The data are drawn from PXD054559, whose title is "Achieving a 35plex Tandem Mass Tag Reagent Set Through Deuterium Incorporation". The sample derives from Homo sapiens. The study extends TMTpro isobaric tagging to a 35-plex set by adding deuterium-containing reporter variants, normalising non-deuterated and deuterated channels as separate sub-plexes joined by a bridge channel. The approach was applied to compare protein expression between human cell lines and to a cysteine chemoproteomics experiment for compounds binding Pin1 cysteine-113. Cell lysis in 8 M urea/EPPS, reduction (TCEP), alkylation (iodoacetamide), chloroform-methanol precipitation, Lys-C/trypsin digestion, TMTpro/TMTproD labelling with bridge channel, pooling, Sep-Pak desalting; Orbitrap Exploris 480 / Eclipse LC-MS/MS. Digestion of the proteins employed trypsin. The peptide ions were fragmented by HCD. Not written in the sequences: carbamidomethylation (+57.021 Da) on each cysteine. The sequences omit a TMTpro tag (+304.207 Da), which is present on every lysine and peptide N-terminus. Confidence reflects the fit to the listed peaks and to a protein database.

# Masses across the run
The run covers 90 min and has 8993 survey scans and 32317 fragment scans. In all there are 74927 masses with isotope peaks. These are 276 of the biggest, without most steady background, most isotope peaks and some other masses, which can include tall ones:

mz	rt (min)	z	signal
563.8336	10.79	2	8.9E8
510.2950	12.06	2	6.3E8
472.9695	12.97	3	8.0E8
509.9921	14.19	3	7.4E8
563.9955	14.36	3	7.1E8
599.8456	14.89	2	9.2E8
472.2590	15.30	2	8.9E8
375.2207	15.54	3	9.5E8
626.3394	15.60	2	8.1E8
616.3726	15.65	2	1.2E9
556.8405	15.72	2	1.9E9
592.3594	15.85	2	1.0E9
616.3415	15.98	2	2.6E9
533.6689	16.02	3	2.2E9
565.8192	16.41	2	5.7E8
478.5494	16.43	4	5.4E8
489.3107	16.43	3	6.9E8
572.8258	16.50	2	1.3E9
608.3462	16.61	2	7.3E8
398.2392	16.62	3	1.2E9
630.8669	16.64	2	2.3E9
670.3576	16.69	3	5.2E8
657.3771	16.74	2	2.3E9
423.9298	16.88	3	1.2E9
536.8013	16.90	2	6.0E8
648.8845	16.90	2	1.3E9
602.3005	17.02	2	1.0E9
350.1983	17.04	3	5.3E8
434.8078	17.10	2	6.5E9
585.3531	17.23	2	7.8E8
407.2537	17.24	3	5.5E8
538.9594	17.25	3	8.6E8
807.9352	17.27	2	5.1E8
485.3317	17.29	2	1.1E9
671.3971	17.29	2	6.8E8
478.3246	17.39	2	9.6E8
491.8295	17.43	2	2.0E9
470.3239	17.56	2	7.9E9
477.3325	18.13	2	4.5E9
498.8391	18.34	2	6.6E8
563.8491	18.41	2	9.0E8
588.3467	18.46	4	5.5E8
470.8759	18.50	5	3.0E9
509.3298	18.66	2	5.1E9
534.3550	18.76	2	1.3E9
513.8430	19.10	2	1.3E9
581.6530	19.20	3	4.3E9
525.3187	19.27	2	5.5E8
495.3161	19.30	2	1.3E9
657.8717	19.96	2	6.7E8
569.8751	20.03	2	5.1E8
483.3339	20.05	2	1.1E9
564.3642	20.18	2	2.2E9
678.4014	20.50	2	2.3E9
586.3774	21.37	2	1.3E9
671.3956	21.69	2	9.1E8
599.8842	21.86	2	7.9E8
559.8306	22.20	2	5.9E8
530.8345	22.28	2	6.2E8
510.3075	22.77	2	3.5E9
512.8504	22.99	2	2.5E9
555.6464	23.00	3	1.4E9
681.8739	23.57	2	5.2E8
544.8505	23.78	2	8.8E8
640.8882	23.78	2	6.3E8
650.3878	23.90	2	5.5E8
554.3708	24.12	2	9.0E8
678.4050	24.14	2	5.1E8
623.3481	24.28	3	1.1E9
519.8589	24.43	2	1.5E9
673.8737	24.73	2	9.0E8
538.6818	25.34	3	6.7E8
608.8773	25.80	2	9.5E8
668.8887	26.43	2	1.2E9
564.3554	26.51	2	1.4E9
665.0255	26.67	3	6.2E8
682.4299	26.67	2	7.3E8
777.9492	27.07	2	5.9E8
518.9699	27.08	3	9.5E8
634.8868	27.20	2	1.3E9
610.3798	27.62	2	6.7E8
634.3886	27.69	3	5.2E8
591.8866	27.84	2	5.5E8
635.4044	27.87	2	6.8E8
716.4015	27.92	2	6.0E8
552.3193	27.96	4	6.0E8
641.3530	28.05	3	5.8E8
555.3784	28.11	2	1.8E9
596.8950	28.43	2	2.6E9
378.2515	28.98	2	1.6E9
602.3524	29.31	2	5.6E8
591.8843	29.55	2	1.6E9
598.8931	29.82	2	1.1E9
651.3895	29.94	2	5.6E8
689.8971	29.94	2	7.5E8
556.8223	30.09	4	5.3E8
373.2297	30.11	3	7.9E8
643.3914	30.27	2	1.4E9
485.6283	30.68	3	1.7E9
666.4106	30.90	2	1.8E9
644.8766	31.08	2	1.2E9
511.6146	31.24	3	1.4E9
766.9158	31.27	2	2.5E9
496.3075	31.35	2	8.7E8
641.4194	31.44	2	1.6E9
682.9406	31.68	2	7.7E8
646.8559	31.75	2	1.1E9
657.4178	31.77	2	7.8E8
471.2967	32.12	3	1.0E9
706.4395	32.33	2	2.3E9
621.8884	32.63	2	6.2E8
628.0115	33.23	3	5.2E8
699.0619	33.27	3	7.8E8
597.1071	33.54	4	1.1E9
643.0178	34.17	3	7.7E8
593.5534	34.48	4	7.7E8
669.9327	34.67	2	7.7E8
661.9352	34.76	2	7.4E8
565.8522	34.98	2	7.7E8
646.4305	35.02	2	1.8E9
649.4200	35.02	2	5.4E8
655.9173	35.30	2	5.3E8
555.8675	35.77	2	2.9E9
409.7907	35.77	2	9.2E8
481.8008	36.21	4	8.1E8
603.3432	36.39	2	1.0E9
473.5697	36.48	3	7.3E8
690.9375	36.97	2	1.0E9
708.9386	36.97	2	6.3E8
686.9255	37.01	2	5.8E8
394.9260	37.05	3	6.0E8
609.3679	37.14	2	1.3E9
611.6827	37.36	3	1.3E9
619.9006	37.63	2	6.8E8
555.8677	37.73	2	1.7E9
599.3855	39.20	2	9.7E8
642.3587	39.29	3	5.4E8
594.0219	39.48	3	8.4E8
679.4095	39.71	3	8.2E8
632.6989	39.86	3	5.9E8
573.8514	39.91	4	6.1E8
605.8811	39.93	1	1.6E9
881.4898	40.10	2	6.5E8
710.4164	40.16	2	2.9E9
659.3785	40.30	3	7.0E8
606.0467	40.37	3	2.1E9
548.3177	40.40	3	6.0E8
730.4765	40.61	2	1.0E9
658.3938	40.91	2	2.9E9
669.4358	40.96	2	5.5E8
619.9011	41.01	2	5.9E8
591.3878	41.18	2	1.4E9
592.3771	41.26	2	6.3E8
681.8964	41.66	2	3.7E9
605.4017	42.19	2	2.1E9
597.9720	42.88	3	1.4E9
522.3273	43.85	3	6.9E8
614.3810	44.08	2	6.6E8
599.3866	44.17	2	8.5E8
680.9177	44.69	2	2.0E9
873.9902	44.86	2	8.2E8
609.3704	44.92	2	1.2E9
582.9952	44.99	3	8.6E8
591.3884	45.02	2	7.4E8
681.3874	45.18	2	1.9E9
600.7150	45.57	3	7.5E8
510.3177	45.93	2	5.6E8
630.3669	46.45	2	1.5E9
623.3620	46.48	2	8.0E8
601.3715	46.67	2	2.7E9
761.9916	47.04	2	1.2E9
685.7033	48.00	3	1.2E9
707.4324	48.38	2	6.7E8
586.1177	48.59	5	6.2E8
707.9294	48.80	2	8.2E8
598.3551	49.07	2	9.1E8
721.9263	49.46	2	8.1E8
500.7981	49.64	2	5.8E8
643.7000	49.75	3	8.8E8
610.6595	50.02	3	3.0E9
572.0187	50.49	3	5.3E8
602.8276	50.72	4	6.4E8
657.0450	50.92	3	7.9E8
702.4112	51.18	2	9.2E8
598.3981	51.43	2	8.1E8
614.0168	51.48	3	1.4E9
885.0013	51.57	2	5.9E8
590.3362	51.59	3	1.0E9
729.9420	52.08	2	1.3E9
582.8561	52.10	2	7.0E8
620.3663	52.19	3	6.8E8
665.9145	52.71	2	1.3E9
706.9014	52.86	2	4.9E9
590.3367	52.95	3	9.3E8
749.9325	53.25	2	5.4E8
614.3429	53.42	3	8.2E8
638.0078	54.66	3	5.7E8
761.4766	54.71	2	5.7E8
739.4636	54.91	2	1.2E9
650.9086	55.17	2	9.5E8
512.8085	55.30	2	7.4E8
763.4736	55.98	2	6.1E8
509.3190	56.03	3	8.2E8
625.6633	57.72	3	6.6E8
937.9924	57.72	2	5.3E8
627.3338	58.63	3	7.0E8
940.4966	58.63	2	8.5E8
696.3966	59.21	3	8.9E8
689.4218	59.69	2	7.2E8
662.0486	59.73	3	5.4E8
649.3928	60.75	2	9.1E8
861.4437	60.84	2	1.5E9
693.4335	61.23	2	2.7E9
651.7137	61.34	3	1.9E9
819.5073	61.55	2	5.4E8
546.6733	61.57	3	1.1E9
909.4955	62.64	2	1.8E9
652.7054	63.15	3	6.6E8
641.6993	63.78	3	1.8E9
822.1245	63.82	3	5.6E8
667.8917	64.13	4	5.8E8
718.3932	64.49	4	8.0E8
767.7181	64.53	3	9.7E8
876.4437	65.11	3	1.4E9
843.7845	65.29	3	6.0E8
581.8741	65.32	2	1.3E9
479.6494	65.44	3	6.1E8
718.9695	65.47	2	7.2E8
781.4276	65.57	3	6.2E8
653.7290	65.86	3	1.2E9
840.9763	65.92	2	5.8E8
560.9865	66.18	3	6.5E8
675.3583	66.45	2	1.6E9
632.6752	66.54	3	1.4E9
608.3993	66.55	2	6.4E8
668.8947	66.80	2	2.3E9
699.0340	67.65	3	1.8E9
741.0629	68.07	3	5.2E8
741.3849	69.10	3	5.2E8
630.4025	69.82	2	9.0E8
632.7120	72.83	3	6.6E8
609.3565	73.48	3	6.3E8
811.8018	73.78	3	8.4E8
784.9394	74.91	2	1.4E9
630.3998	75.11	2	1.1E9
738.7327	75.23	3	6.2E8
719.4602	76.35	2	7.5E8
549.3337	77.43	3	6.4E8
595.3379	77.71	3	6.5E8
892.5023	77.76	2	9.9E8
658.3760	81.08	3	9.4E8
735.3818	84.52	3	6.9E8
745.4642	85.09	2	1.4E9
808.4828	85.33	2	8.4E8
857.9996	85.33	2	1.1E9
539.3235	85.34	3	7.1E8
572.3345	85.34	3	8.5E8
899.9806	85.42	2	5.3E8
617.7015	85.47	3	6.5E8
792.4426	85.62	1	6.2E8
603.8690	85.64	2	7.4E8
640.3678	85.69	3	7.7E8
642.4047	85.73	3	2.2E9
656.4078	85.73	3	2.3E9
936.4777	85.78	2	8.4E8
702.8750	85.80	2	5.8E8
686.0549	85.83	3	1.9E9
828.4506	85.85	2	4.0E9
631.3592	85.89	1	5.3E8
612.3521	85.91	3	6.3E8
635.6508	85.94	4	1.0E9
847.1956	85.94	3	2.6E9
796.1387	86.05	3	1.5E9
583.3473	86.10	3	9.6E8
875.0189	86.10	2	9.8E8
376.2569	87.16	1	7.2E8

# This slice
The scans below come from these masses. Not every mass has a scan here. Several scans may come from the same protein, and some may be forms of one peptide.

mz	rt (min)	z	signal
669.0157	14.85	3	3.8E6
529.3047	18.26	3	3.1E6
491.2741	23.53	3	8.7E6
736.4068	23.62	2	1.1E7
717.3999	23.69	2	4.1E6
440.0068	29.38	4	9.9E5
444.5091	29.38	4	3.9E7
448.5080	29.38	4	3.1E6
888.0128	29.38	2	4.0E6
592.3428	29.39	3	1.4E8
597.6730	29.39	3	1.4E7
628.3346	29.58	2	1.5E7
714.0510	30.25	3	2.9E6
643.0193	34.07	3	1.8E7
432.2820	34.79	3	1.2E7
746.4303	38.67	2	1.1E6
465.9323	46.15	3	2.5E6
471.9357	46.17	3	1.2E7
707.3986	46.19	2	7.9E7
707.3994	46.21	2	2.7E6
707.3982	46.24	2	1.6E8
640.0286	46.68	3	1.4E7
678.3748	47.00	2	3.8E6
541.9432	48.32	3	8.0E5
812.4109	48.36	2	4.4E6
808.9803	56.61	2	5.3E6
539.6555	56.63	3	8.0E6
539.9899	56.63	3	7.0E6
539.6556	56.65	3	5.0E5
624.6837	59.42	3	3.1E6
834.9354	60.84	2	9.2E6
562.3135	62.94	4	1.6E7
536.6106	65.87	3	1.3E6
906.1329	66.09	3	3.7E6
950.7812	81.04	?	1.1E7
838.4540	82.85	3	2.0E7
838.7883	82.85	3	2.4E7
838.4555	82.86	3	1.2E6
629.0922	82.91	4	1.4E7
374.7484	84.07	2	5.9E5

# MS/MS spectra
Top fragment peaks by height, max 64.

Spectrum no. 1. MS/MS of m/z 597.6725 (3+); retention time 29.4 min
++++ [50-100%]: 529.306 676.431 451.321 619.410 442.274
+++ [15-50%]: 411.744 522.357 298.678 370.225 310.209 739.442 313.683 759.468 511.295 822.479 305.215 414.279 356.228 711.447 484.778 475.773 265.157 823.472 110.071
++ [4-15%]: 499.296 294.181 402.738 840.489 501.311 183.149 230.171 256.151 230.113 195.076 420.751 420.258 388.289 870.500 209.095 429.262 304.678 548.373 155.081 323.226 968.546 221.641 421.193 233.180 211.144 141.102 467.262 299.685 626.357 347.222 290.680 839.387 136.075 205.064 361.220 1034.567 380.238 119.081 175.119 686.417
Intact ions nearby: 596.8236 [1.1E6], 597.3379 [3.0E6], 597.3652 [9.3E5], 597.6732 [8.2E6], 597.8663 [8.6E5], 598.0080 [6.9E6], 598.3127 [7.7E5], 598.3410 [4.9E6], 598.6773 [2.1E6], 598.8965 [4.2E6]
Best match: HSPLTQM(+15.99)GPAK - 99%
Annotation: 451.321: y1 +K | 522.357: y2 +A | 619.410: y3 +P | 310.209: y3^2 | 676.431: y4 +G | 823.472: y5 +M(+15.99) | 442.274: b1 +H | 221.641: b1^2 | 529.306: b2 +S | 265.157: b2^2 | 626.357: b3 +P | 313.683: b3^2 | 739.442: b4 +L | 370.225: b4^2 | 840.489: b5 +T | 420.751: b5^2 | 968.546: b6 +Q | 484.778: b6^2 | 759.468: y5-CH4SO | 1034.567: y7-H2O | 511.295: b2-H2O | 256.151: b2-H2O^2 | 304.678: b3-H2O^2 | 361.220: b4-H2O^2 | 822.479: b5-H2O | 411.744: b5-H2O^2 | 475.773: b6-H2O^2 | 414.279: a1 | 501.311: a2 | 711.447: a4 | 155.081: GP internal | 183.149: PL-CO internal | 205.064: M(+15.99)G internal | 211.144: PL internal | 230.113: TQ internal | 110.071: immonium H | 305.215: intact tag

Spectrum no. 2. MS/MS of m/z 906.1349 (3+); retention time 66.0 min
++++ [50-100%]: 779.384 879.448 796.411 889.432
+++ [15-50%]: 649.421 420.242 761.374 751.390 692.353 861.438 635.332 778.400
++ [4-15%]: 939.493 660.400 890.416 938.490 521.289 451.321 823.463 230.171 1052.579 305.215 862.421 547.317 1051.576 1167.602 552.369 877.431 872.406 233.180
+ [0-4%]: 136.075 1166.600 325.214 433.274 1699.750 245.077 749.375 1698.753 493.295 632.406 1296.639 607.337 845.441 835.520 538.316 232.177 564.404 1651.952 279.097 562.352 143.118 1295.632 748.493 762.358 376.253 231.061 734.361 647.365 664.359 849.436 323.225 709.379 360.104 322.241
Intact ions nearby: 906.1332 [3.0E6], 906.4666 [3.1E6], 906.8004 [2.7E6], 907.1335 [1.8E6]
Best match: QNLYDLDEDDDGIASVPTK - 99%
Annotation: 451.321: y1 +K | 552.369: y2 +T | 649.421: y3 +P | 325.214: y3^2 | 748.493: y4 +V | 835.520: y5 +S | 433.274: b1 +Q | 547.317: b2 +N | 660.400: b3 +L | 823.463: b4 +Y | 938.490: b5 +D | 1051.576: b6 +L | 1166.600: b7 +D | 1295.632: b8 +E | 632.406: a3 | 136.075: immonium Y | 305.215: intact tag | 939.493: b5 M+1 | 1052.579: b6 M+1 | 1167.602: b7 M+1 | 1296.639: b8 M+1

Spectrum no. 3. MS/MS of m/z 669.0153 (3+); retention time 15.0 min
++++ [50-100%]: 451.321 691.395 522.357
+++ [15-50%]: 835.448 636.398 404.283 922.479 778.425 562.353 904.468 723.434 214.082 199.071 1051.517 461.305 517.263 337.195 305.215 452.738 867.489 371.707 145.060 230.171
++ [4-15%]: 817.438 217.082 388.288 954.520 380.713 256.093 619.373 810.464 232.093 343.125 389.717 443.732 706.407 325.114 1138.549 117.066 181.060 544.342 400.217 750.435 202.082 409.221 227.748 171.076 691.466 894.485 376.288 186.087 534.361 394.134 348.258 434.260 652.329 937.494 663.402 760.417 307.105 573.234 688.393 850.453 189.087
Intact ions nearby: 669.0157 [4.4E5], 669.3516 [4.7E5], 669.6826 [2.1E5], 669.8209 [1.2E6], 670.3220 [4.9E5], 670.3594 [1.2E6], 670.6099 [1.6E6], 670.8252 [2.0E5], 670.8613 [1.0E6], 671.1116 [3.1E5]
Best match: VGTESGSESGSSNAK - 99%
Annotation: 451.321: y1 +K | 522.357: y2 +A | 636.398: y3 +N | 723.434: y4 +S | 810.464: y5 +S | 867.489: y6 +G | 954.520: y7 +S | 404.283: b1 +V | 461.305: b2 +G | 562.353: b3 +T | 691.395: b4 +E | 778.425: b5 +S | 835.448: b6 +G | 922.479: b7 +S | 1051.517: b8 +E | 1138.549: b9 +S | 619.373: y3-NH3 | 706.407: y4-NH3 | 850.453: y6-NH3 | 937.494: y7-NH3 | 544.342: b3-H2O | 760.417: b5-H2O | 817.438: b6-H2O | 904.468: b7-H2O | 376.288: a1 | 534.361: a3 | 663.402: a4 | 750.435: a5 | 894.485: a7 | 117.066: SG-CO internal | 145.060: SG internal | 186.087: NA internal | 189.087: ES-CO internal | 199.071: ES-H2O internal | 202.082: SN internal | 214.082: SGS-H2O internal | 217.082: ES internal | 232.093: SGS internal | 305.215: intact tag

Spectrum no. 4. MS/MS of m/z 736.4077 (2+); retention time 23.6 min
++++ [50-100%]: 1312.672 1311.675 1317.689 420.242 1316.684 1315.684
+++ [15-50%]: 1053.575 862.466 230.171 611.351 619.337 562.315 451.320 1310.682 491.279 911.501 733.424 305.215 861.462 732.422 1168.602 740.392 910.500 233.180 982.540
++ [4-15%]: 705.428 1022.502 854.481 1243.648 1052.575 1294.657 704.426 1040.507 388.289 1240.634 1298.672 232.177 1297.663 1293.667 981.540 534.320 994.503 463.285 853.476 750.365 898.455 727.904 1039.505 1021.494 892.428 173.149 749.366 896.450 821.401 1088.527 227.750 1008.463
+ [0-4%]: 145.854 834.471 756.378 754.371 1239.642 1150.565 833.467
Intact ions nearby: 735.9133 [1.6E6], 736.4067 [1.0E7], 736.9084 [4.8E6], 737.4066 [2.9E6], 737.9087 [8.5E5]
Best match: DAAGLECK - 99%
Annotation: 451.320: y1 +K | 611.351: y2 +C | 740.392: y3 +E | 853.476: y4 +L | 910.500: y5 +G | 981.540: y6 +A | 1052.575: y7 +A | 420.242: b1 +D | 491.279: b2 +A | 562.315: b3 +A | 619.337: b4 +G | 732.422: b5 +L | 861.462: b6 +E | 1021.494: b7 +C | 463.285: a2 | 534.320: a3 | 704.426: a5 | 833.467: a6 | 305.215: intact tag

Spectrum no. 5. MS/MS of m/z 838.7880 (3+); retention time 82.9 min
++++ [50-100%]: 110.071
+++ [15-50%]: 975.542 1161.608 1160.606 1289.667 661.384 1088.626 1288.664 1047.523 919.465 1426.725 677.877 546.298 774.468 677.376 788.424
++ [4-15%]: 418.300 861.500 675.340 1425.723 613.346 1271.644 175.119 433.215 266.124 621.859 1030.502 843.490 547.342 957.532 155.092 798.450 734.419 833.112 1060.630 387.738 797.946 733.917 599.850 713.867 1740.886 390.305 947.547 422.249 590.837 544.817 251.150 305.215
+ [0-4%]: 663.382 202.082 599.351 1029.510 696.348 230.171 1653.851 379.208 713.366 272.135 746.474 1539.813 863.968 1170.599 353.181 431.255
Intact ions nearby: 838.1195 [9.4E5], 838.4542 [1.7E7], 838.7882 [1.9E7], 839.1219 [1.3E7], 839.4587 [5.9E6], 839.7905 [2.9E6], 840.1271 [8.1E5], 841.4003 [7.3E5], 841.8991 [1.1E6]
Best match: IENLSNLHQLQMLELGSNR at M+1 - 90%
Annotation: 175.119: y1 +R | 433.215: y4 +GSN | 546.298: y5 +L | 675.340: y6 +E | 788.424: y7 +L | 919.465: y8 +M | 1047.523: y9 +Q | 1160.606: y10 +L | 1288.664: y11 +Q | 1425.723: y12 +H | 713.366: y12^2 | 418.300: b1 +I | 547.342: b2 +E | 661.384: b3 +N | 774.468: b4 +L | 861.500: b5 +S | 975.542: b6 +N | 1088.626: b7 +L | 613.346: b8^2 +H | 677.376: b9^2 +Q | 733.917: b10^2 +L | 797.946: b11^2 +Q | 272.135: y2-NH3 | 1029.510: y9-H2O | 1030.502: y9-NH3 | 1271.644: y11-NH3 | 843.490: b5-H2O | 957.532: b6-H2O | 1161.608: b18-NH3^2 | 390.305: a1 | 746.474: a4 | 947.547: a6 | 1060.630: a7 | 202.082: SN internal | 251.150: LH internal | 266.124: HQ internal | 379.208: LHQ internal | 110.071: immonium H | 305.215: intact tag | 677.877: b9^2 M+1 | 713.867: y12^2 M+1 | 734.419: b10^2 M+1 | 798.450: b11^2 M+1 | 1289.667: y11 M+1 | 1426.725: y12 M+1

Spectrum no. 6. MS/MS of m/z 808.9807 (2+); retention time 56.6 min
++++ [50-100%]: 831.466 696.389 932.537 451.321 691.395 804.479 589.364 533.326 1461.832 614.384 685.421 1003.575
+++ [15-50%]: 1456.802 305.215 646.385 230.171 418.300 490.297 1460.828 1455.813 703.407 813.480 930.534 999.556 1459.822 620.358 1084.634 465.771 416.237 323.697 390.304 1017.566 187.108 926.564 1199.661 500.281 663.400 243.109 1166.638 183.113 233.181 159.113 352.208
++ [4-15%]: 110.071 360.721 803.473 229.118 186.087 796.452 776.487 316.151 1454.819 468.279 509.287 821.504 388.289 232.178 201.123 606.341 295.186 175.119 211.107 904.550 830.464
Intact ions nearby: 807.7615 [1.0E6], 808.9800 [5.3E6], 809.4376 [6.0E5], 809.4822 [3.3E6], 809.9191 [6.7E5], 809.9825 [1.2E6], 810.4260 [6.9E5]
Best match: IDSALQAYK - 99%
Annotation: 451.321: y1 +K | 614.384: y2 +Y | 685.421: y3 +A | 813.480: y4 +Q | 926.564: y5 +L | 1084.634: y7 +SA | 1199.661: y8 +D | 418.300: b1 +I | 533.326: b2 +D | 620.358: b3 +S | 691.395: b4 +A | 804.479: b5 +L | 932.537: b6 +Q | 1003.575: b7 +A | 1166.638: b8 +Y | 796.452: y4-NH3 | 390.304: a1 | 663.400: a4 | 776.487: a5 | 305.215: intact tag

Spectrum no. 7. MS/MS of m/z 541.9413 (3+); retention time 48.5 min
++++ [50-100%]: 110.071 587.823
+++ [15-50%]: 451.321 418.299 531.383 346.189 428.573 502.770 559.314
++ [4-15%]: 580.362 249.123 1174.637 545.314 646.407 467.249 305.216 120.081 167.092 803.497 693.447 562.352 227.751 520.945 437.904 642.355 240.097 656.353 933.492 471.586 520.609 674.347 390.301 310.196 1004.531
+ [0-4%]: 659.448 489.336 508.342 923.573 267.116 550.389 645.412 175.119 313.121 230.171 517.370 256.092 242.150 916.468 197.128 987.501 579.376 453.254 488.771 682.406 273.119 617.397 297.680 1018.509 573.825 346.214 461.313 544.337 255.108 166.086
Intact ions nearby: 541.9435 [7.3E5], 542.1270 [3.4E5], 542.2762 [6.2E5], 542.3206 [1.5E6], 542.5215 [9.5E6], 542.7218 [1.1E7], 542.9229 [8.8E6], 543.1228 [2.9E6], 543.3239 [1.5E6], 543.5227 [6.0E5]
Best match: RDDLEALGHM(+15.99)F - 99%
Annotation: 166.086: y1 +F | 313.121: y2 +M(+15.99) | 461.313: b1 +R | 346.189: b3^2 +DD | 933.492: b5 +LE | 467.249: b5^2 | 1004.531: b6 +A | 502.770: b6^2 | 559.314: b7^2 +L | 1174.637: b8 +G | 587.823: b8^2 | 656.353: b9^2 +H | 249.123: y2-CH4SO | 674.347: b3-NH3 | 916.468: b5-NH3 | 987.501: b6-NH3 | 520.609: p-CH4SO^3 | 242.150: ALG internal | 110.071: immonium H | 120.081: immonium F | 305.216: intact tag | 520.945: p-CH4SO^3 M+1

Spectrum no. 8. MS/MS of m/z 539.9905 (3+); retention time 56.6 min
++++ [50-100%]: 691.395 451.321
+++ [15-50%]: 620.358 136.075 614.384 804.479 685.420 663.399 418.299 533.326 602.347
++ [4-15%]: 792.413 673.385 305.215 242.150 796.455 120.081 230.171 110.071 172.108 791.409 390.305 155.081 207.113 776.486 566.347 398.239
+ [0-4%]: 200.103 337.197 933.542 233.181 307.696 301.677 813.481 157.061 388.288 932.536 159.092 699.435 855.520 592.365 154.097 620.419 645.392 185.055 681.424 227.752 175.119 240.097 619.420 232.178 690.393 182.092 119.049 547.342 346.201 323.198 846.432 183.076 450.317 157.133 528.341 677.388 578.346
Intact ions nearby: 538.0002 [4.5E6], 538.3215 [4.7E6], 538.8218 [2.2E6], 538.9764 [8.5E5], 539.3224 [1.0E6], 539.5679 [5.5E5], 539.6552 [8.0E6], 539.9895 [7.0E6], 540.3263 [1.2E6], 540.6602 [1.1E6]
Best match: IDSALQAYK at M+1 - 99%
Annotation: 451.321: y1 +K | 614.384: y2 +Y | 307.696: y2^2 | 685.420: y3 +A | 813.481: y4 +Q | 418.299: b1 +I | 533.326: b2 +D | 620.358: b3 +S | 691.395: b4 +A | 804.479: b5 +L | 932.536: b6 +Q | 796.455: y4-NH3 | 602.347: b3-H2O | 673.385: b4-H2O | 390.305: a1 | 592.365: a3 | 663.399: a4 | 776.486: a5 | 172.108: QA-CO internal | 200.103: QA internal | 242.150: LQ internal | 136.075: immonium Y | 305.215: intact tag | 933.542: b6 M+1

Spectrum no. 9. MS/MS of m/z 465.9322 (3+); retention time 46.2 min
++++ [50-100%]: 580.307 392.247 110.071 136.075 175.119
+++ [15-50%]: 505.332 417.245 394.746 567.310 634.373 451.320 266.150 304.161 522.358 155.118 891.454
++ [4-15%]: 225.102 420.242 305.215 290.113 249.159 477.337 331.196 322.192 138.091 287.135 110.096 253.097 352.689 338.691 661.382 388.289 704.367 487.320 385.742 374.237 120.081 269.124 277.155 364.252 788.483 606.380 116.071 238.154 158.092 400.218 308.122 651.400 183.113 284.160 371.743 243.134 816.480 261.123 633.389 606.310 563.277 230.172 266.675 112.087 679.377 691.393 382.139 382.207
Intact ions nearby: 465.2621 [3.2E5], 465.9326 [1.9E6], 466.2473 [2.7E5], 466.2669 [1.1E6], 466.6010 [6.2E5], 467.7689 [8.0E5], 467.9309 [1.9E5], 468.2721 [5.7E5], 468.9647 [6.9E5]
Best match: SLET(-18.01)VYLER - 90%
Annotation: 175.119: y1 +R | 304.161: y2 +E | 417.245: y3 +L | 580.307: y4 +Y | 679.377: y5 +V | 891.454: y7 +ET(-18.01) | 392.247: b1 +S | 505.332: b2 +L | 634.373: b3 +E | 816.480: b5 +T(-18.01)V | 158.092: y1-NH3 | 287.135: y2-NH3 | 400.218: y3-NH3 | 563.277: y4-NH3 | 487.320: b2-H2O | 364.252: a1 | 477.337: a2 | 606.380: a3 | 788.483: a5 | 155.118: T(-18.01)V-CO internal | 183.113: T(-18.01)V internal | 243.134: LE internal | 249.159: YL-CO internal | 277.155: YL internal | 112.087: immonium R-NH3 | 136.075: immonium Y | 305.215: intact tag

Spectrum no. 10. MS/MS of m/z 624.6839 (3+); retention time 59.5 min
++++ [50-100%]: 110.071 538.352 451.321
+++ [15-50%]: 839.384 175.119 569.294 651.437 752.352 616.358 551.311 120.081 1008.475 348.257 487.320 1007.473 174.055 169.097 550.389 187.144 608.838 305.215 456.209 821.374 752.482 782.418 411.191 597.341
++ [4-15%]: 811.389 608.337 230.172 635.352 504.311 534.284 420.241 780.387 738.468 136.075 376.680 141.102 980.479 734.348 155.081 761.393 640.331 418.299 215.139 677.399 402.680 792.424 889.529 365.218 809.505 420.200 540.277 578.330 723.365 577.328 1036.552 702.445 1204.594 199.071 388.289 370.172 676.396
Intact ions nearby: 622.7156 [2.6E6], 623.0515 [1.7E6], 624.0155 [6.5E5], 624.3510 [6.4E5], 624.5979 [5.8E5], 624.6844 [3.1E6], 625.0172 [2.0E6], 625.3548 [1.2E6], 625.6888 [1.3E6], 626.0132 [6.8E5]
Best match: DNW(+31.99)SPALTISK - 90%
Annotation: 451.321: y1 +K | 538.352: y2 +S | 651.437: y3 +I | 752.482: y4 +T | 420.241: b1 +D | 534.284: b2 +N | 752.352: b3 +W(+31.99) | 839.384: b4 +S | 1007.473: b6 +PA | 734.348: b3-H2O | 821.374: b4-H2O | 811.389: a4 | 305.215: intact tag | 1008.475: b6 M+1

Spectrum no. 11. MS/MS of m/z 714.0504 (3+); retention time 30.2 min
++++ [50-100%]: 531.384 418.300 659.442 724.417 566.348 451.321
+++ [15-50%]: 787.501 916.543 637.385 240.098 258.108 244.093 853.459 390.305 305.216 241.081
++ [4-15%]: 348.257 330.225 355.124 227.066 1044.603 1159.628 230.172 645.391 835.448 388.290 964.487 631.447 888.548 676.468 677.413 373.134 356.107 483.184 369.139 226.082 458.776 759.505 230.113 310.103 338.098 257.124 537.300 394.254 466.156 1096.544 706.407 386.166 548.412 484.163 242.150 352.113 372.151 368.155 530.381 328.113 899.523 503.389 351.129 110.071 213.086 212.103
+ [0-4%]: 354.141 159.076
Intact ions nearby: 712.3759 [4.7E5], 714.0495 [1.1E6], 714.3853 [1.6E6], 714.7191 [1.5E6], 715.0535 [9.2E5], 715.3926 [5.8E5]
Best match: IIQQEQDQESADK - 99%
Annotation: 451.321: y1 +K | 566.348: y2 +D | 637.385: y3 +A | 724.417: y4 +S | 853.459: y5 +E | 1096.544: y7 +DQ | 418.300: b1 +I | 531.384: b2 +I | 659.442: b3 +Q | 787.501: b4 +Q | 916.543: b5 +E | 1044.603: b6 +Q | 1159.628: b7 +D | 706.407: y4-H2O | 835.448: y5-H2O | 964.487: y6-NH3 | 899.523: b5-NH3 | 390.305: a1 | 503.389: a2 | 631.447: a3 | 759.505: a4 | 888.548: a5 | 159.076: SA internal | 230.113: QE-CO internal | 240.098: QE-H2O internal | 242.150: IQ internal | 244.093: QD internal | 257.124: QQ internal | 258.108: QE internal | 355.124: EQD-H2O internal | 368.155: QQE-H2O internal | 372.151: QDQ internal | 373.134: EQD internal | 386.166: QQE internal | 305.216: intact tag

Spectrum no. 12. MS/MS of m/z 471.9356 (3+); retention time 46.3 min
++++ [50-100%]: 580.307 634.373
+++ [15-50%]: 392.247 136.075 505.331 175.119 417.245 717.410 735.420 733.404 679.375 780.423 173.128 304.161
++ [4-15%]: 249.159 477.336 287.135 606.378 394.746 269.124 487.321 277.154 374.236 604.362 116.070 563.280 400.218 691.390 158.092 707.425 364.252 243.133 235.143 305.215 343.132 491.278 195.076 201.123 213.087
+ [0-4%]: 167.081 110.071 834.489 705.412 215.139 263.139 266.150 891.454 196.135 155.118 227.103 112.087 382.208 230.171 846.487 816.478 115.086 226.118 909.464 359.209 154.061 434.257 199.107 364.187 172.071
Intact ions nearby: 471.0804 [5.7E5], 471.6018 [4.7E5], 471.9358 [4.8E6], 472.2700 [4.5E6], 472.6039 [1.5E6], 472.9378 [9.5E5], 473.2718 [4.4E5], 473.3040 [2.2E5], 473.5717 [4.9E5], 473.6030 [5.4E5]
Against scan 9, the neutral mass is about 18.01 Da heavier. Shared peaks include scan 9's b1, b2, b3, y1, y2, y3, y4 and y5. Shifted by that mass: scan 9's b5 to 834.489, y7 to 909.464.
Best match: SLETVYLER - 99%
Annotation: 175.119: y1 +R | 304.161: y2 +E | 417.245: y3 +L | 580.307: y4 +Y | 679.375: y5 +V | 780.423: y6 +T | 909.464: y7 +E | 392.247: b1 +S | 505.331: b2 +L | 634.373: b3 +E | 735.420: b4 +T | 834.489: b5 +V | 158.092: y1-NH3 | 287.135: y2-NH3 | 400.218: y3-NH3 | 563.280: y4-NH3 | 891.454: y7-H2O | 487.321: b2-H2O | 717.410: b4-H2O | 816.478: b5-H2O | 364.252: a1 | 477.336: a2 | 606.378: a3 | 707.425: a4 | 173.128: TV-CO internal | 201.123: TV internal | 215.139: LE-CO internal | 235.143: VY-CO internal | 243.133: LE internal | 249.159: YL-CO internal | 263.139: VY internal | 277.154: YL internal | 364.187: TVY internal | 112.087: immonium R-NH3 | 136.075: immonium Y | 305.215: intact tag

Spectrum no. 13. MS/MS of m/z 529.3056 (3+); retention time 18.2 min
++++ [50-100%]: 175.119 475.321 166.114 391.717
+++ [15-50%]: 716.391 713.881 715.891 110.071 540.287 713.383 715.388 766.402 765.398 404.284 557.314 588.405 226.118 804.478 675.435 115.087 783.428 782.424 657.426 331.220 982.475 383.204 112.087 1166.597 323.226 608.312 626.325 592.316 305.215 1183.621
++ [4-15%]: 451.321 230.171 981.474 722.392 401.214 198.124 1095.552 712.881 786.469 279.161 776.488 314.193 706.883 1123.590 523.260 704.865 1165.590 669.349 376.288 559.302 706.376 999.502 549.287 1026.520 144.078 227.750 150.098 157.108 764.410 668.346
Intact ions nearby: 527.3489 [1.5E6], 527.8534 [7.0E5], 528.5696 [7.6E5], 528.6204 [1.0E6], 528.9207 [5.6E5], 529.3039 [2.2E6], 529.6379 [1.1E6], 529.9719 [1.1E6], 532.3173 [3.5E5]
Best match: VALSEPQPERR - 99%
Annotation: 175.119: y1 +R | 331.220: y2 +R | 166.114: y2^2 | 557.314: y4 +PE | 279.161: y4^2 | 782.424: y6 +PQ | 391.717: y6^2 | 404.284: b1 +V | 475.321: b2 +A | 588.405: b3 +L | 675.435: b4 +S | 804.478: b5 +E | 157.108: y1-H2O | 314.193: y2-NH3 | 540.287: y4-NH3 | 668.346: y5-NH3 | 764.410: y6-H2O | 765.398: y6-NH3 | 383.204: y6-NH3^2 | 981.474: y8-NH3 | 1165.590: y10-NH3 | 657.426: b4-H2O | 786.469: b5-H2O | 376.288: a1 | 776.488: a5 | 198.124: PQ-CO internal | 226.118: PQ internal | 608.312: PQPER internal | 112.087: immonium R-NH3 | 305.215: intact tag

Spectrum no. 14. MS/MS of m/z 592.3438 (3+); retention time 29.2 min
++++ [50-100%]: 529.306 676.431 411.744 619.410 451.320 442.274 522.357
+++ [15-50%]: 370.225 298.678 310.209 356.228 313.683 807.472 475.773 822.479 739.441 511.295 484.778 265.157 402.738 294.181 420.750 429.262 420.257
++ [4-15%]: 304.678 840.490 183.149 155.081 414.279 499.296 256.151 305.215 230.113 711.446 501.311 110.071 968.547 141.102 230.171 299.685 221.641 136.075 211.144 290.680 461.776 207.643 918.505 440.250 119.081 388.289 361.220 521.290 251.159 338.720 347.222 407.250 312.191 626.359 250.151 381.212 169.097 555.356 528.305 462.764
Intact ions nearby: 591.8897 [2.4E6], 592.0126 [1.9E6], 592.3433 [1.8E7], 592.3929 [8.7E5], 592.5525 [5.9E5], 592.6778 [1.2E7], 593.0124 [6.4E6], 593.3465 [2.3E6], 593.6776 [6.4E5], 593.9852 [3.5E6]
Relative to scan 1, this peptide measures about 15.99 Da lighter. The peaks in common include scan 1's b5^2, b6, b6^2, y1, y2, y3, y3^2 and y4. Moved by the same mass: scan 1's y5 to 807.472.
Best match: HSPLTQMGPAK - 99%
Annotation: 451.320: y1 +K | 522.357: y2 +A | 619.410: y3 +P | 310.209: y3^2 | 676.431: y4 +G | 338.720: y4^2 | 807.472: y5 +M | 442.274: b1 +H | 221.641: b1^2 | 529.306: b2 +S | 265.157: b2^2 | 626.359: b3 +P | 313.683: b3^2 | 739.441: b4 +L | 370.225: b4^2 | 840.490: b5 +T | 420.750: b5^2 | 968.547: b6 +Q | 484.778: b6^2 | 918.505: y6-NH3 | 511.295: b2-H2O | 256.151: b2-H2O^2 | 304.678: b3-H2O^2 | 361.220: b4-H2O^2 | 822.479: b5-H2O | 411.744: b5-H2O^2 | 475.773: b6-H2O^2 | 414.279: a1 | 501.311: a2 | 711.446: a4 | 141.102: PA-CO internal | 155.081: GP internal | 169.097: PA internal | 183.149: PL-CO internal | 211.144: PL internal | 230.113: TQ internal | 294.181: PLT-H2O internal | 312.191: PLT internal | 440.250: PLTQ internal | 110.071: immonium H | 305.215: intact tag

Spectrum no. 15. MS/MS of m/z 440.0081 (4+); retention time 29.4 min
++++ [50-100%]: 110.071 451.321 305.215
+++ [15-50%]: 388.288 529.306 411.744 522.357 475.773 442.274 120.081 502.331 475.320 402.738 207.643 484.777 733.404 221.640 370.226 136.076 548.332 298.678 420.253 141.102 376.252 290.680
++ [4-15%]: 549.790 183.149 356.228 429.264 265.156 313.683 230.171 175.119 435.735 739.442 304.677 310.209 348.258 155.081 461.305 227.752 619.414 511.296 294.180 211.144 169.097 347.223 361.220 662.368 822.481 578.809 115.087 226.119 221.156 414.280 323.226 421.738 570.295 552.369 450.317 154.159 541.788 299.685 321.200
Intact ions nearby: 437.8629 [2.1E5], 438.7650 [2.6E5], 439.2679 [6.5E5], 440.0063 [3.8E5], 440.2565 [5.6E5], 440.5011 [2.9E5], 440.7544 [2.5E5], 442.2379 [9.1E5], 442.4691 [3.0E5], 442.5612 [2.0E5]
Against scan 14, this peptide measures about 18.01 Da lighter. Shared peaks include that scan's b2^2, b3^2, b4, b4^2, y1, y2, y3 and y3^2. Moved by the same mass, divided by the ion's charge: scan 14's b5 to 822.481, b5^2 to 411.744, b6^2 to 475.773.
Best match: HSPLT(-18.01)QMGPAK - 90%
Annotation: 451.321: y1 +K | 522.357: y2 +A | 619.414: y3 +P | 310.209: y3^2 | 442.274: b1 +H | 221.640: b1^2 | 529.306: b2 +S | 265.156: b2^2 | 313.683: b3^2 +P | 739.442: b4 +L | 370.226: b4^2 | 822.481: b5 +T(-18.01) | 411.744: b5^2 | 475.773: b6^2 +Q | 511.296: b2-H2O | 304.677: b3-H2O^2 | 361.220: b4-H2O^2 | 402.738: b5-H2O^2 | 414.280: a1 | 141.102: PA-CO internal | 155.081: GP internal | 169.097: PA internal | 183.149: PL-CO internal | 211.144: PL internal | 226.119: GPA internal | 294.180: PLT(-18.01) internal | 110.071: immonium H | 305.215: intact tag

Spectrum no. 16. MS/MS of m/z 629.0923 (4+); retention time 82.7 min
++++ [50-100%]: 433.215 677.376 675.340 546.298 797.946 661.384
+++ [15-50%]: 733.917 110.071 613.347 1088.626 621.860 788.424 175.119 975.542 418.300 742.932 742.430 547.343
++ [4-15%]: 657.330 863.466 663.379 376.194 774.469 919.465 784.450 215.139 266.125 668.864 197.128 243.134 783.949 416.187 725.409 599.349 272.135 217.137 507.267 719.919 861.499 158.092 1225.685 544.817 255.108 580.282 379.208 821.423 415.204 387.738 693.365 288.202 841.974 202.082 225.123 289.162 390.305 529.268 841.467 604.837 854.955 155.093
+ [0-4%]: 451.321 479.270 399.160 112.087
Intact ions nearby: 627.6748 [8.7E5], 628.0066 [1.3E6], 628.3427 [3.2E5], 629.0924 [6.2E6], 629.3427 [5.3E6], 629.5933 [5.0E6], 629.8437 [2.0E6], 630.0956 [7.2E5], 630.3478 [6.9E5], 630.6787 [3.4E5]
Best match: IENLSNLHQLQMLELGSNR - 99%
Annotation: 175.119: y1 +R | 289.162: y2 +N | 376.194: y3 +S | 433.215: y4 +G | 546.298: y5 +L | 675.340: y6 +E | 788.424: y7 +L | 919.465: y8 +M | 418.300: b1 +I | 547.343: b2 +E | 661.384: b3 +N | 774.469: b4 +L | 861.499: b5 +S | 975.542: b6 +N | 1088.626: b7 +L | 1225.685: b8 +H | 613.347: b8^2 | 677.376: b9^2 +Q | 733.917: b10^2 +L | 797.946: b11^2 +Q | 863.466: b12^2 +M | 158.092: y1-NH3 | 272.135: y2-NH3 | 415.204: y4-H2O | 416.187: y4-NH3 | 529.268: y5-NH3 | 657.330: y6-H2O | 604.837: b8-NH3^2 | 668.864: b9-NH3^2 | 725.409: b10-NH3^2 | 854.955: b12-NH3^2 | 390.305: a1 | 202.082: SN internal | 215.139: LE-CO internal | 225.123: LE-H2O internal | 243.134: LE internal | 266.125: HQ internal | 379.208: LHQ internal | 507.267: HQLQ internal | 110.071: immonium H | 112.087: immonium R-NH3

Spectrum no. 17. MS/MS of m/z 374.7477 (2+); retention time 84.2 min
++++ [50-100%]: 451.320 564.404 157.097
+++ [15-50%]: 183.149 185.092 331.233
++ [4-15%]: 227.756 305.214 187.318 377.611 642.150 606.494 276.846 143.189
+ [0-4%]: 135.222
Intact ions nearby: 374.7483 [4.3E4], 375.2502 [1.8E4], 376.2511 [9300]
Best match: unassigned

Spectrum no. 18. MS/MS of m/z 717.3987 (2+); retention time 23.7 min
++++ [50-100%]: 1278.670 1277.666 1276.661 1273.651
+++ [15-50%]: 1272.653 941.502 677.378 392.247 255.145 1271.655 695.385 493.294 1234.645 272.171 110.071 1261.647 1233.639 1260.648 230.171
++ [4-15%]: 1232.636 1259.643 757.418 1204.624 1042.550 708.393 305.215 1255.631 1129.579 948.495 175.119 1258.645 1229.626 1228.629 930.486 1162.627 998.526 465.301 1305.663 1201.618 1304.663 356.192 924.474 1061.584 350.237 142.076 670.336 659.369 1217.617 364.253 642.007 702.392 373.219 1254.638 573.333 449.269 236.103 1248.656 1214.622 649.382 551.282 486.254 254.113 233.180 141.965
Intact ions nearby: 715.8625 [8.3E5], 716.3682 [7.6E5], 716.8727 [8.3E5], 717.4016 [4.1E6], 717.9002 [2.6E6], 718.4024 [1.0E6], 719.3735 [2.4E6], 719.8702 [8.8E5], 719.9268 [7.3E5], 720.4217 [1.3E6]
Best match: STPSPSSLTPR - 99%
Annotation: 175.119: y1 +R | 272.171: y2 +P | 373.219: y3 +T | 573.333: y5 +SL | 757.418: y7 +PS | 941.502: y9 +PS | 1042.550: y10 +T | 392.247: b1 +S | 493.294: b2 +T | 677.378: b4 +PS | 948.495: b7 +PSS | 1061.584: b8 +L | 1162.627: b9 +T | 255.145: y2-NH3 | 356.192: y3-NH3 | 924.474: y9-NH3 | 659.369: b4-H2O | 930.486: b7-H2O | 364.253: a1 | 465.301: a2 | 649.382: a4 | 708.393: p-H2O^2 | 486.254: PSSLT internal | 305.215: intact tag

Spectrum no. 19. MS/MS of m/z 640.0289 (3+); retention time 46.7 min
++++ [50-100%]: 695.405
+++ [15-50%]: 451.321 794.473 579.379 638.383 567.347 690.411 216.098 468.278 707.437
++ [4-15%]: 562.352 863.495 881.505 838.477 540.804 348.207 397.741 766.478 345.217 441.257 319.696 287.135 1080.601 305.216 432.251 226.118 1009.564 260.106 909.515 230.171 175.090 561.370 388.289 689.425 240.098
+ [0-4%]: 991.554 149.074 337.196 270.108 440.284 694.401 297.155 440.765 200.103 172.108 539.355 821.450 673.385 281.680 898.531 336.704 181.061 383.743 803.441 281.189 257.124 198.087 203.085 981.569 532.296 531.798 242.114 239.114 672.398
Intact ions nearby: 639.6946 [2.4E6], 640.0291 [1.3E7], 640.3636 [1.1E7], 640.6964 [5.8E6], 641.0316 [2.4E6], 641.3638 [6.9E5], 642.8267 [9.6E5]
Best match: YVAGVSQAMQQK - 99%
Annotation: 451.321: y1 +K | 579.379: y2 +Q | 707.437: y3 +Q | 838.477: y4 +M | 909.515: y5 +A | 468.278: b1 +Y | 567.347: b2 +V | 638.383: b3 +A | 695.405: b4 +G | 794.473: b5 +V | 881.505: b6 +S | 1009.564: b7 +Q | 1080.601: b8 +A | 561.370: y2-H2O | 562.352: y2-NH3 | 281.680: y2-NH3^2 | 689.425: y3-H2O | 690.411: y3-NH3 | 821.450: y4-NH3 | 863.495: b6-H2O | 991.554: b7-H2O | 440.284: a1 | 539.355: a2 | 766.478: a5 | 981.569: a7 | 172.108: QA-CO internal | 175.090: AM-CO internal | 198.087: SQ-H2O internal | 200.103: QA internal | 203.085: AM internal | 216.098: SQ internal | 257.124: QQ internal | 260.106: MQ internal | 287.135: SQA internal | 305.216: intact tag

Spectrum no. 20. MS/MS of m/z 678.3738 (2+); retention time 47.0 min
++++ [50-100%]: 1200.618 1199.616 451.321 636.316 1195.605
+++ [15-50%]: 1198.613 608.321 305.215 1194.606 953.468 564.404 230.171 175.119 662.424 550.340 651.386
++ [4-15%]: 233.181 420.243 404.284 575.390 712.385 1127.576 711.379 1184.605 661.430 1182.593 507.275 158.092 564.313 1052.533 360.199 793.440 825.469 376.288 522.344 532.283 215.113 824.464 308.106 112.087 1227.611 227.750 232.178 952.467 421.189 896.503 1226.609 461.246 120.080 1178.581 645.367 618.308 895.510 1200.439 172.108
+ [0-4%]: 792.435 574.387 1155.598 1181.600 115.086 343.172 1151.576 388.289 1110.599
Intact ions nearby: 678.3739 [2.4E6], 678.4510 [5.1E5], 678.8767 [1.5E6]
Best match: VCFLATGAGR - 90%
Annotation: 175.119: y1 +R | 360.199: y4 +GAG | 461.246: y5 +T | 532.283: y6 +A | 645.367: y7 +L | 792.435: y8 +F | 952.467: y9 +C | 404.284: b1 +V | 564.313: b2 +C | 711.379: b3 +F | 824.464: b4 +L | 895.510: b5 +A | 158.092: y1-NH3 | 215.113: y2-NH3 | 343.172: y4-NH3 | 376.288: a1 | 112.087: immonium R-NH3 | 120.080: immonium F | 305.215: intact tag

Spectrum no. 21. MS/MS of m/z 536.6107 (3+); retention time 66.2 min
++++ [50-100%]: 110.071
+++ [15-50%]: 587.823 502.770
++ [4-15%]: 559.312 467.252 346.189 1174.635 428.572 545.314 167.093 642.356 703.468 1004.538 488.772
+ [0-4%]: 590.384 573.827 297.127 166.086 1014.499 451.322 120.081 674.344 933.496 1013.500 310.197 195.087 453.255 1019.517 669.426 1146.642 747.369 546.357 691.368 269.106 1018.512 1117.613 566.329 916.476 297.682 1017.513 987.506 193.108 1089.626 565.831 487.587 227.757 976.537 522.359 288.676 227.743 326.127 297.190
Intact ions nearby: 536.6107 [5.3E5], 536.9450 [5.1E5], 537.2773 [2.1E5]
Against scan 7, this peptide measures about 15.99 Da lighter. Shared peaks include scan 7's b5, b5^2, b6, b6^2, b7^2, b8, b8^2 and y1. Moved by the same mass: that scan's y2 to 297.127.
Best match: RDDLEALGHMF - 99%
Annotation: 166.086: y1 +F | 297.127: y2 +M | 288.676: b2^2 +RD | 691.368: b3 +D | 346.189: b3^2 | 933.496: b5 +LE | 467.252: b5^2 | 1004.538: b6 +A | 502.770: b6^2 | 1117.613: b7 +L | 559.312: b7^2 | 1174.635: b8 +G | 587.823: b8^2 | 674.344: b3-NH3 | 916.476: b5-NH3 | 987.506: b6-NH3 | 976.537: a6 | 1089.626: a7 | 1146.642: a8 | 167.093: GH-CO internal | 195.087: GH internal | 269.106: HM internal | 326.127: GHM internal | 110.071: immonium H | 120.081: immonium F

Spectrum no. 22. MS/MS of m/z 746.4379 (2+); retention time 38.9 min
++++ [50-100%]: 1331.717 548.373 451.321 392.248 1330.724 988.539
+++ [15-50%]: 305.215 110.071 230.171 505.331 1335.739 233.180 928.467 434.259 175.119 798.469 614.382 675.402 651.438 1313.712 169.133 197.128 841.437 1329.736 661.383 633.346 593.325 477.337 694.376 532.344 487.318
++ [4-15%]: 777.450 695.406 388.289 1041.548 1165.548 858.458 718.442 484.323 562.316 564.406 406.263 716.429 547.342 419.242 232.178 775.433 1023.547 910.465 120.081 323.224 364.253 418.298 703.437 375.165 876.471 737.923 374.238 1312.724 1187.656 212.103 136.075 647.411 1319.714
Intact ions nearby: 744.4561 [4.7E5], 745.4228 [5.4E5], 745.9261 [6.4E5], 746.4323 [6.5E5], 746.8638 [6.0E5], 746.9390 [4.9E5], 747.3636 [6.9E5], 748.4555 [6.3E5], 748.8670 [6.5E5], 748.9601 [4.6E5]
Best match: SSNTFSIK - 99%
Annotation: 451.321: y1 +K | 564.406: y2 +I | 651.438: y3 +S | 392.248: b1 +S | 593.325: b3 +SN | 694.376: b4 +T | 841.437: b5 +F | 928.467: b6 +S | 1041.548: b7 +I | 910.465: b6-H2O | 1023.547: b7-H2O | 364.253: a1 | 737.923: p-NH3^2 | 120.081: immonium F | 305.215: intact tag

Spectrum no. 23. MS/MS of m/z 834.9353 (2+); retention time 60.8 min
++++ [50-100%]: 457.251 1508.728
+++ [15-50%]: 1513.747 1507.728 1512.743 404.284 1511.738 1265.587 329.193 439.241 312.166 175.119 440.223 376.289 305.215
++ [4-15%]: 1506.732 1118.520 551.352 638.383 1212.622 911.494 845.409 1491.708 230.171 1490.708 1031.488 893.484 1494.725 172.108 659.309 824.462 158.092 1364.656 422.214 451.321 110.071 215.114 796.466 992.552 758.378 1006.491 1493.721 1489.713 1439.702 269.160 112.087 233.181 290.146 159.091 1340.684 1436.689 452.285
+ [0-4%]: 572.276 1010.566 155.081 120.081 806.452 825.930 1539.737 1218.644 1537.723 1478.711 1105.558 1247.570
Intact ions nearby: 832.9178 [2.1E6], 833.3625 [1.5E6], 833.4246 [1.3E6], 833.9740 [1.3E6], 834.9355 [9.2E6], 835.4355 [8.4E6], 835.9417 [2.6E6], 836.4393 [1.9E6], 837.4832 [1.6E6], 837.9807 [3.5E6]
Best match: VFSWSVSDQPGR - 99%
Annotation: 175.119: y1 +R | 329.193: y3 +PG | 457.251: y4 +Q | 572.276: y5 +D | 659.309: y6 +S | 758.378: y7 +V | 845.409: y8 +S | 1031.488: y9 +W | 1118.520: y10 +S | 1265.587: y11 +F | 404.284: b1 +V | 551.352: b2 +F | 638.383: b3 +S | 824.462: b4 +W | 911.494: b5 +S | 1010.566: b6 +V | 1212.622: b8 +SD | 1340.684: b9 +Q | 158.092: y1-NH3 | 215.114: y2-NH3 | 312.166: y3-NH3 | 439.241: y4-H2O | 440.223: y4-NH3 | 1247.570: y11-H2O | 806.452: b4-H2O | 893.484: b5-H2O | 992.552: b6-H2O | 376.289: a1 | 796.466: a4 | 825.930: p-H2O^2 | 155.081: PG internal | 112.087: immonium R-NH3 | 120.081: immonium F | 159.091: immonium W | 305.215: intact tag

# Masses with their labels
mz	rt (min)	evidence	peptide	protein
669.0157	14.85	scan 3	VGTESGSESGSSNAK	MRPS28
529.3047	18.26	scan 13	VALSEPQPERR	SRRT
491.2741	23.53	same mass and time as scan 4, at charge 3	DAAGLECK	SRRT
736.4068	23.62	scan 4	DAAGLECK	SRRT
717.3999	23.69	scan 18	STPSPSSLTPR	PSRC1
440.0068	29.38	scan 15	HSPLT(-18.01)QMGPAK	MRPS28
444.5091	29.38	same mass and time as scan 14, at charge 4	HSPLTQMGPAK	MRPS28
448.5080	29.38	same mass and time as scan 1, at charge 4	HSPLTQM(+15.99)GPAK	MRPS28
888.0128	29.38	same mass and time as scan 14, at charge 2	HSPLTQMGPAK	MRPS28
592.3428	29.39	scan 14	HSPLTQMGPAK	MRPS28
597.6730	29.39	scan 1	HSPLTQM(+15.99)GPAK	MRPS28
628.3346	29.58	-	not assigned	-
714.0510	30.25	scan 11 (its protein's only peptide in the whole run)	IIQQEQDQESADK	OFD1 (rests on one peptide)
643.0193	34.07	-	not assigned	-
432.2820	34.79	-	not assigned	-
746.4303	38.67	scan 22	SSNTFSIK	DDX49
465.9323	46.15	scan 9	SLET(-18.01)VYLER	PPP1R7
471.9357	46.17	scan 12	SLETVYLER	PPP1R7
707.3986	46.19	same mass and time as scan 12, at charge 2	SLETVYLER	PPP1R7
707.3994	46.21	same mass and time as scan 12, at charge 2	SLETVYLER	PPP1R7
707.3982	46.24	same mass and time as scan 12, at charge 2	SLETVYLER	PPP1R7
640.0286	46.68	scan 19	YVAGVSQAMQQK	GARRE1
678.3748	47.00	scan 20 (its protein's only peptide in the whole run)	VCFLATGAGR	CENPM (rests on one peptide)
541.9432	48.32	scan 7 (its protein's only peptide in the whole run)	RDDLEALGHM(+15.99)F	CSNK1G1 (or a close relative) (rests on one peptide)
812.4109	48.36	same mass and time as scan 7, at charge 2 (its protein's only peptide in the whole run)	RDDLEALGHM(+15.99)F	CSNK1G1 (or a close relative) (rests on one peptide)
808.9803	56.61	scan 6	IDSALQAYK	GARRE1
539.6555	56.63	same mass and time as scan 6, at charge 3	IDSALQAYK	GARRE1
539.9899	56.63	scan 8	IDSALQAYK at M+1	GARRE1
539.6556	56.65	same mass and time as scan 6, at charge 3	IDSALQAYK	GARRE1
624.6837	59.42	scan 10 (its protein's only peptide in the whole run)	DNW(+31.99)SPALTISK	UBE2E1 (or a close relative) (rests on one peptide)
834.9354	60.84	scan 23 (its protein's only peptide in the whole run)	VFSWSVSDQPGR	WDFY3 (rests on one peptide)
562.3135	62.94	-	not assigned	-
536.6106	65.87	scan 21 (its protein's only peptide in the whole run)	RDDLEALGHMF	CSNK1G1 (or a close relative) (rests on one peptide)
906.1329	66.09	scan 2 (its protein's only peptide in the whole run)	QNLYDLDEDDDGIASVPTK	POLDIP3 (rests on one peptide)
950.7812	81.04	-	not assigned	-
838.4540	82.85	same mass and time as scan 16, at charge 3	IENLSNLHQLQMLELGSNR	PPP1R7
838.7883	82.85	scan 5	IENLSNLHQLQMLELGSNR at M+1	PPP1R7
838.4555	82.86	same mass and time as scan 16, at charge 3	IENLSNLHQLQMLELGSNR	PPP1R7
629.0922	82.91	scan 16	IENLSNLHQLQMLELGSNR	PPP1R7
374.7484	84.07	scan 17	not assigned	-

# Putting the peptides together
- Scans 1, 3, 14 and 15: 2 peptides of Small ribosomal subunit protein bS1m (MRPS28, Q9Y2Q9). These scans cover residues 29-43 and 86-96 of its 187 residues.
- Scans 4 and 13: 2 peptides of Serrate RNA effector molecule homolog (SRRT, Q9BXP5). These scans cover residues 406-413 and 450-460 of its 876 residues.
- Scans 5, 9, 12 and 16: 2 peptides of Protein phosphatase 1 regulatory subunit 7 (PPP1R7, Q15435). These scans cover residues 179-197 and 322-330 of its 360 residues.
- Scans 6, 8 and 19: 2 peptides of Granule associated Rac and RHOG effector protein 1 (GARRE1, O15063). These scans cover residues 277-285 and 850-861 of its 1070 residues.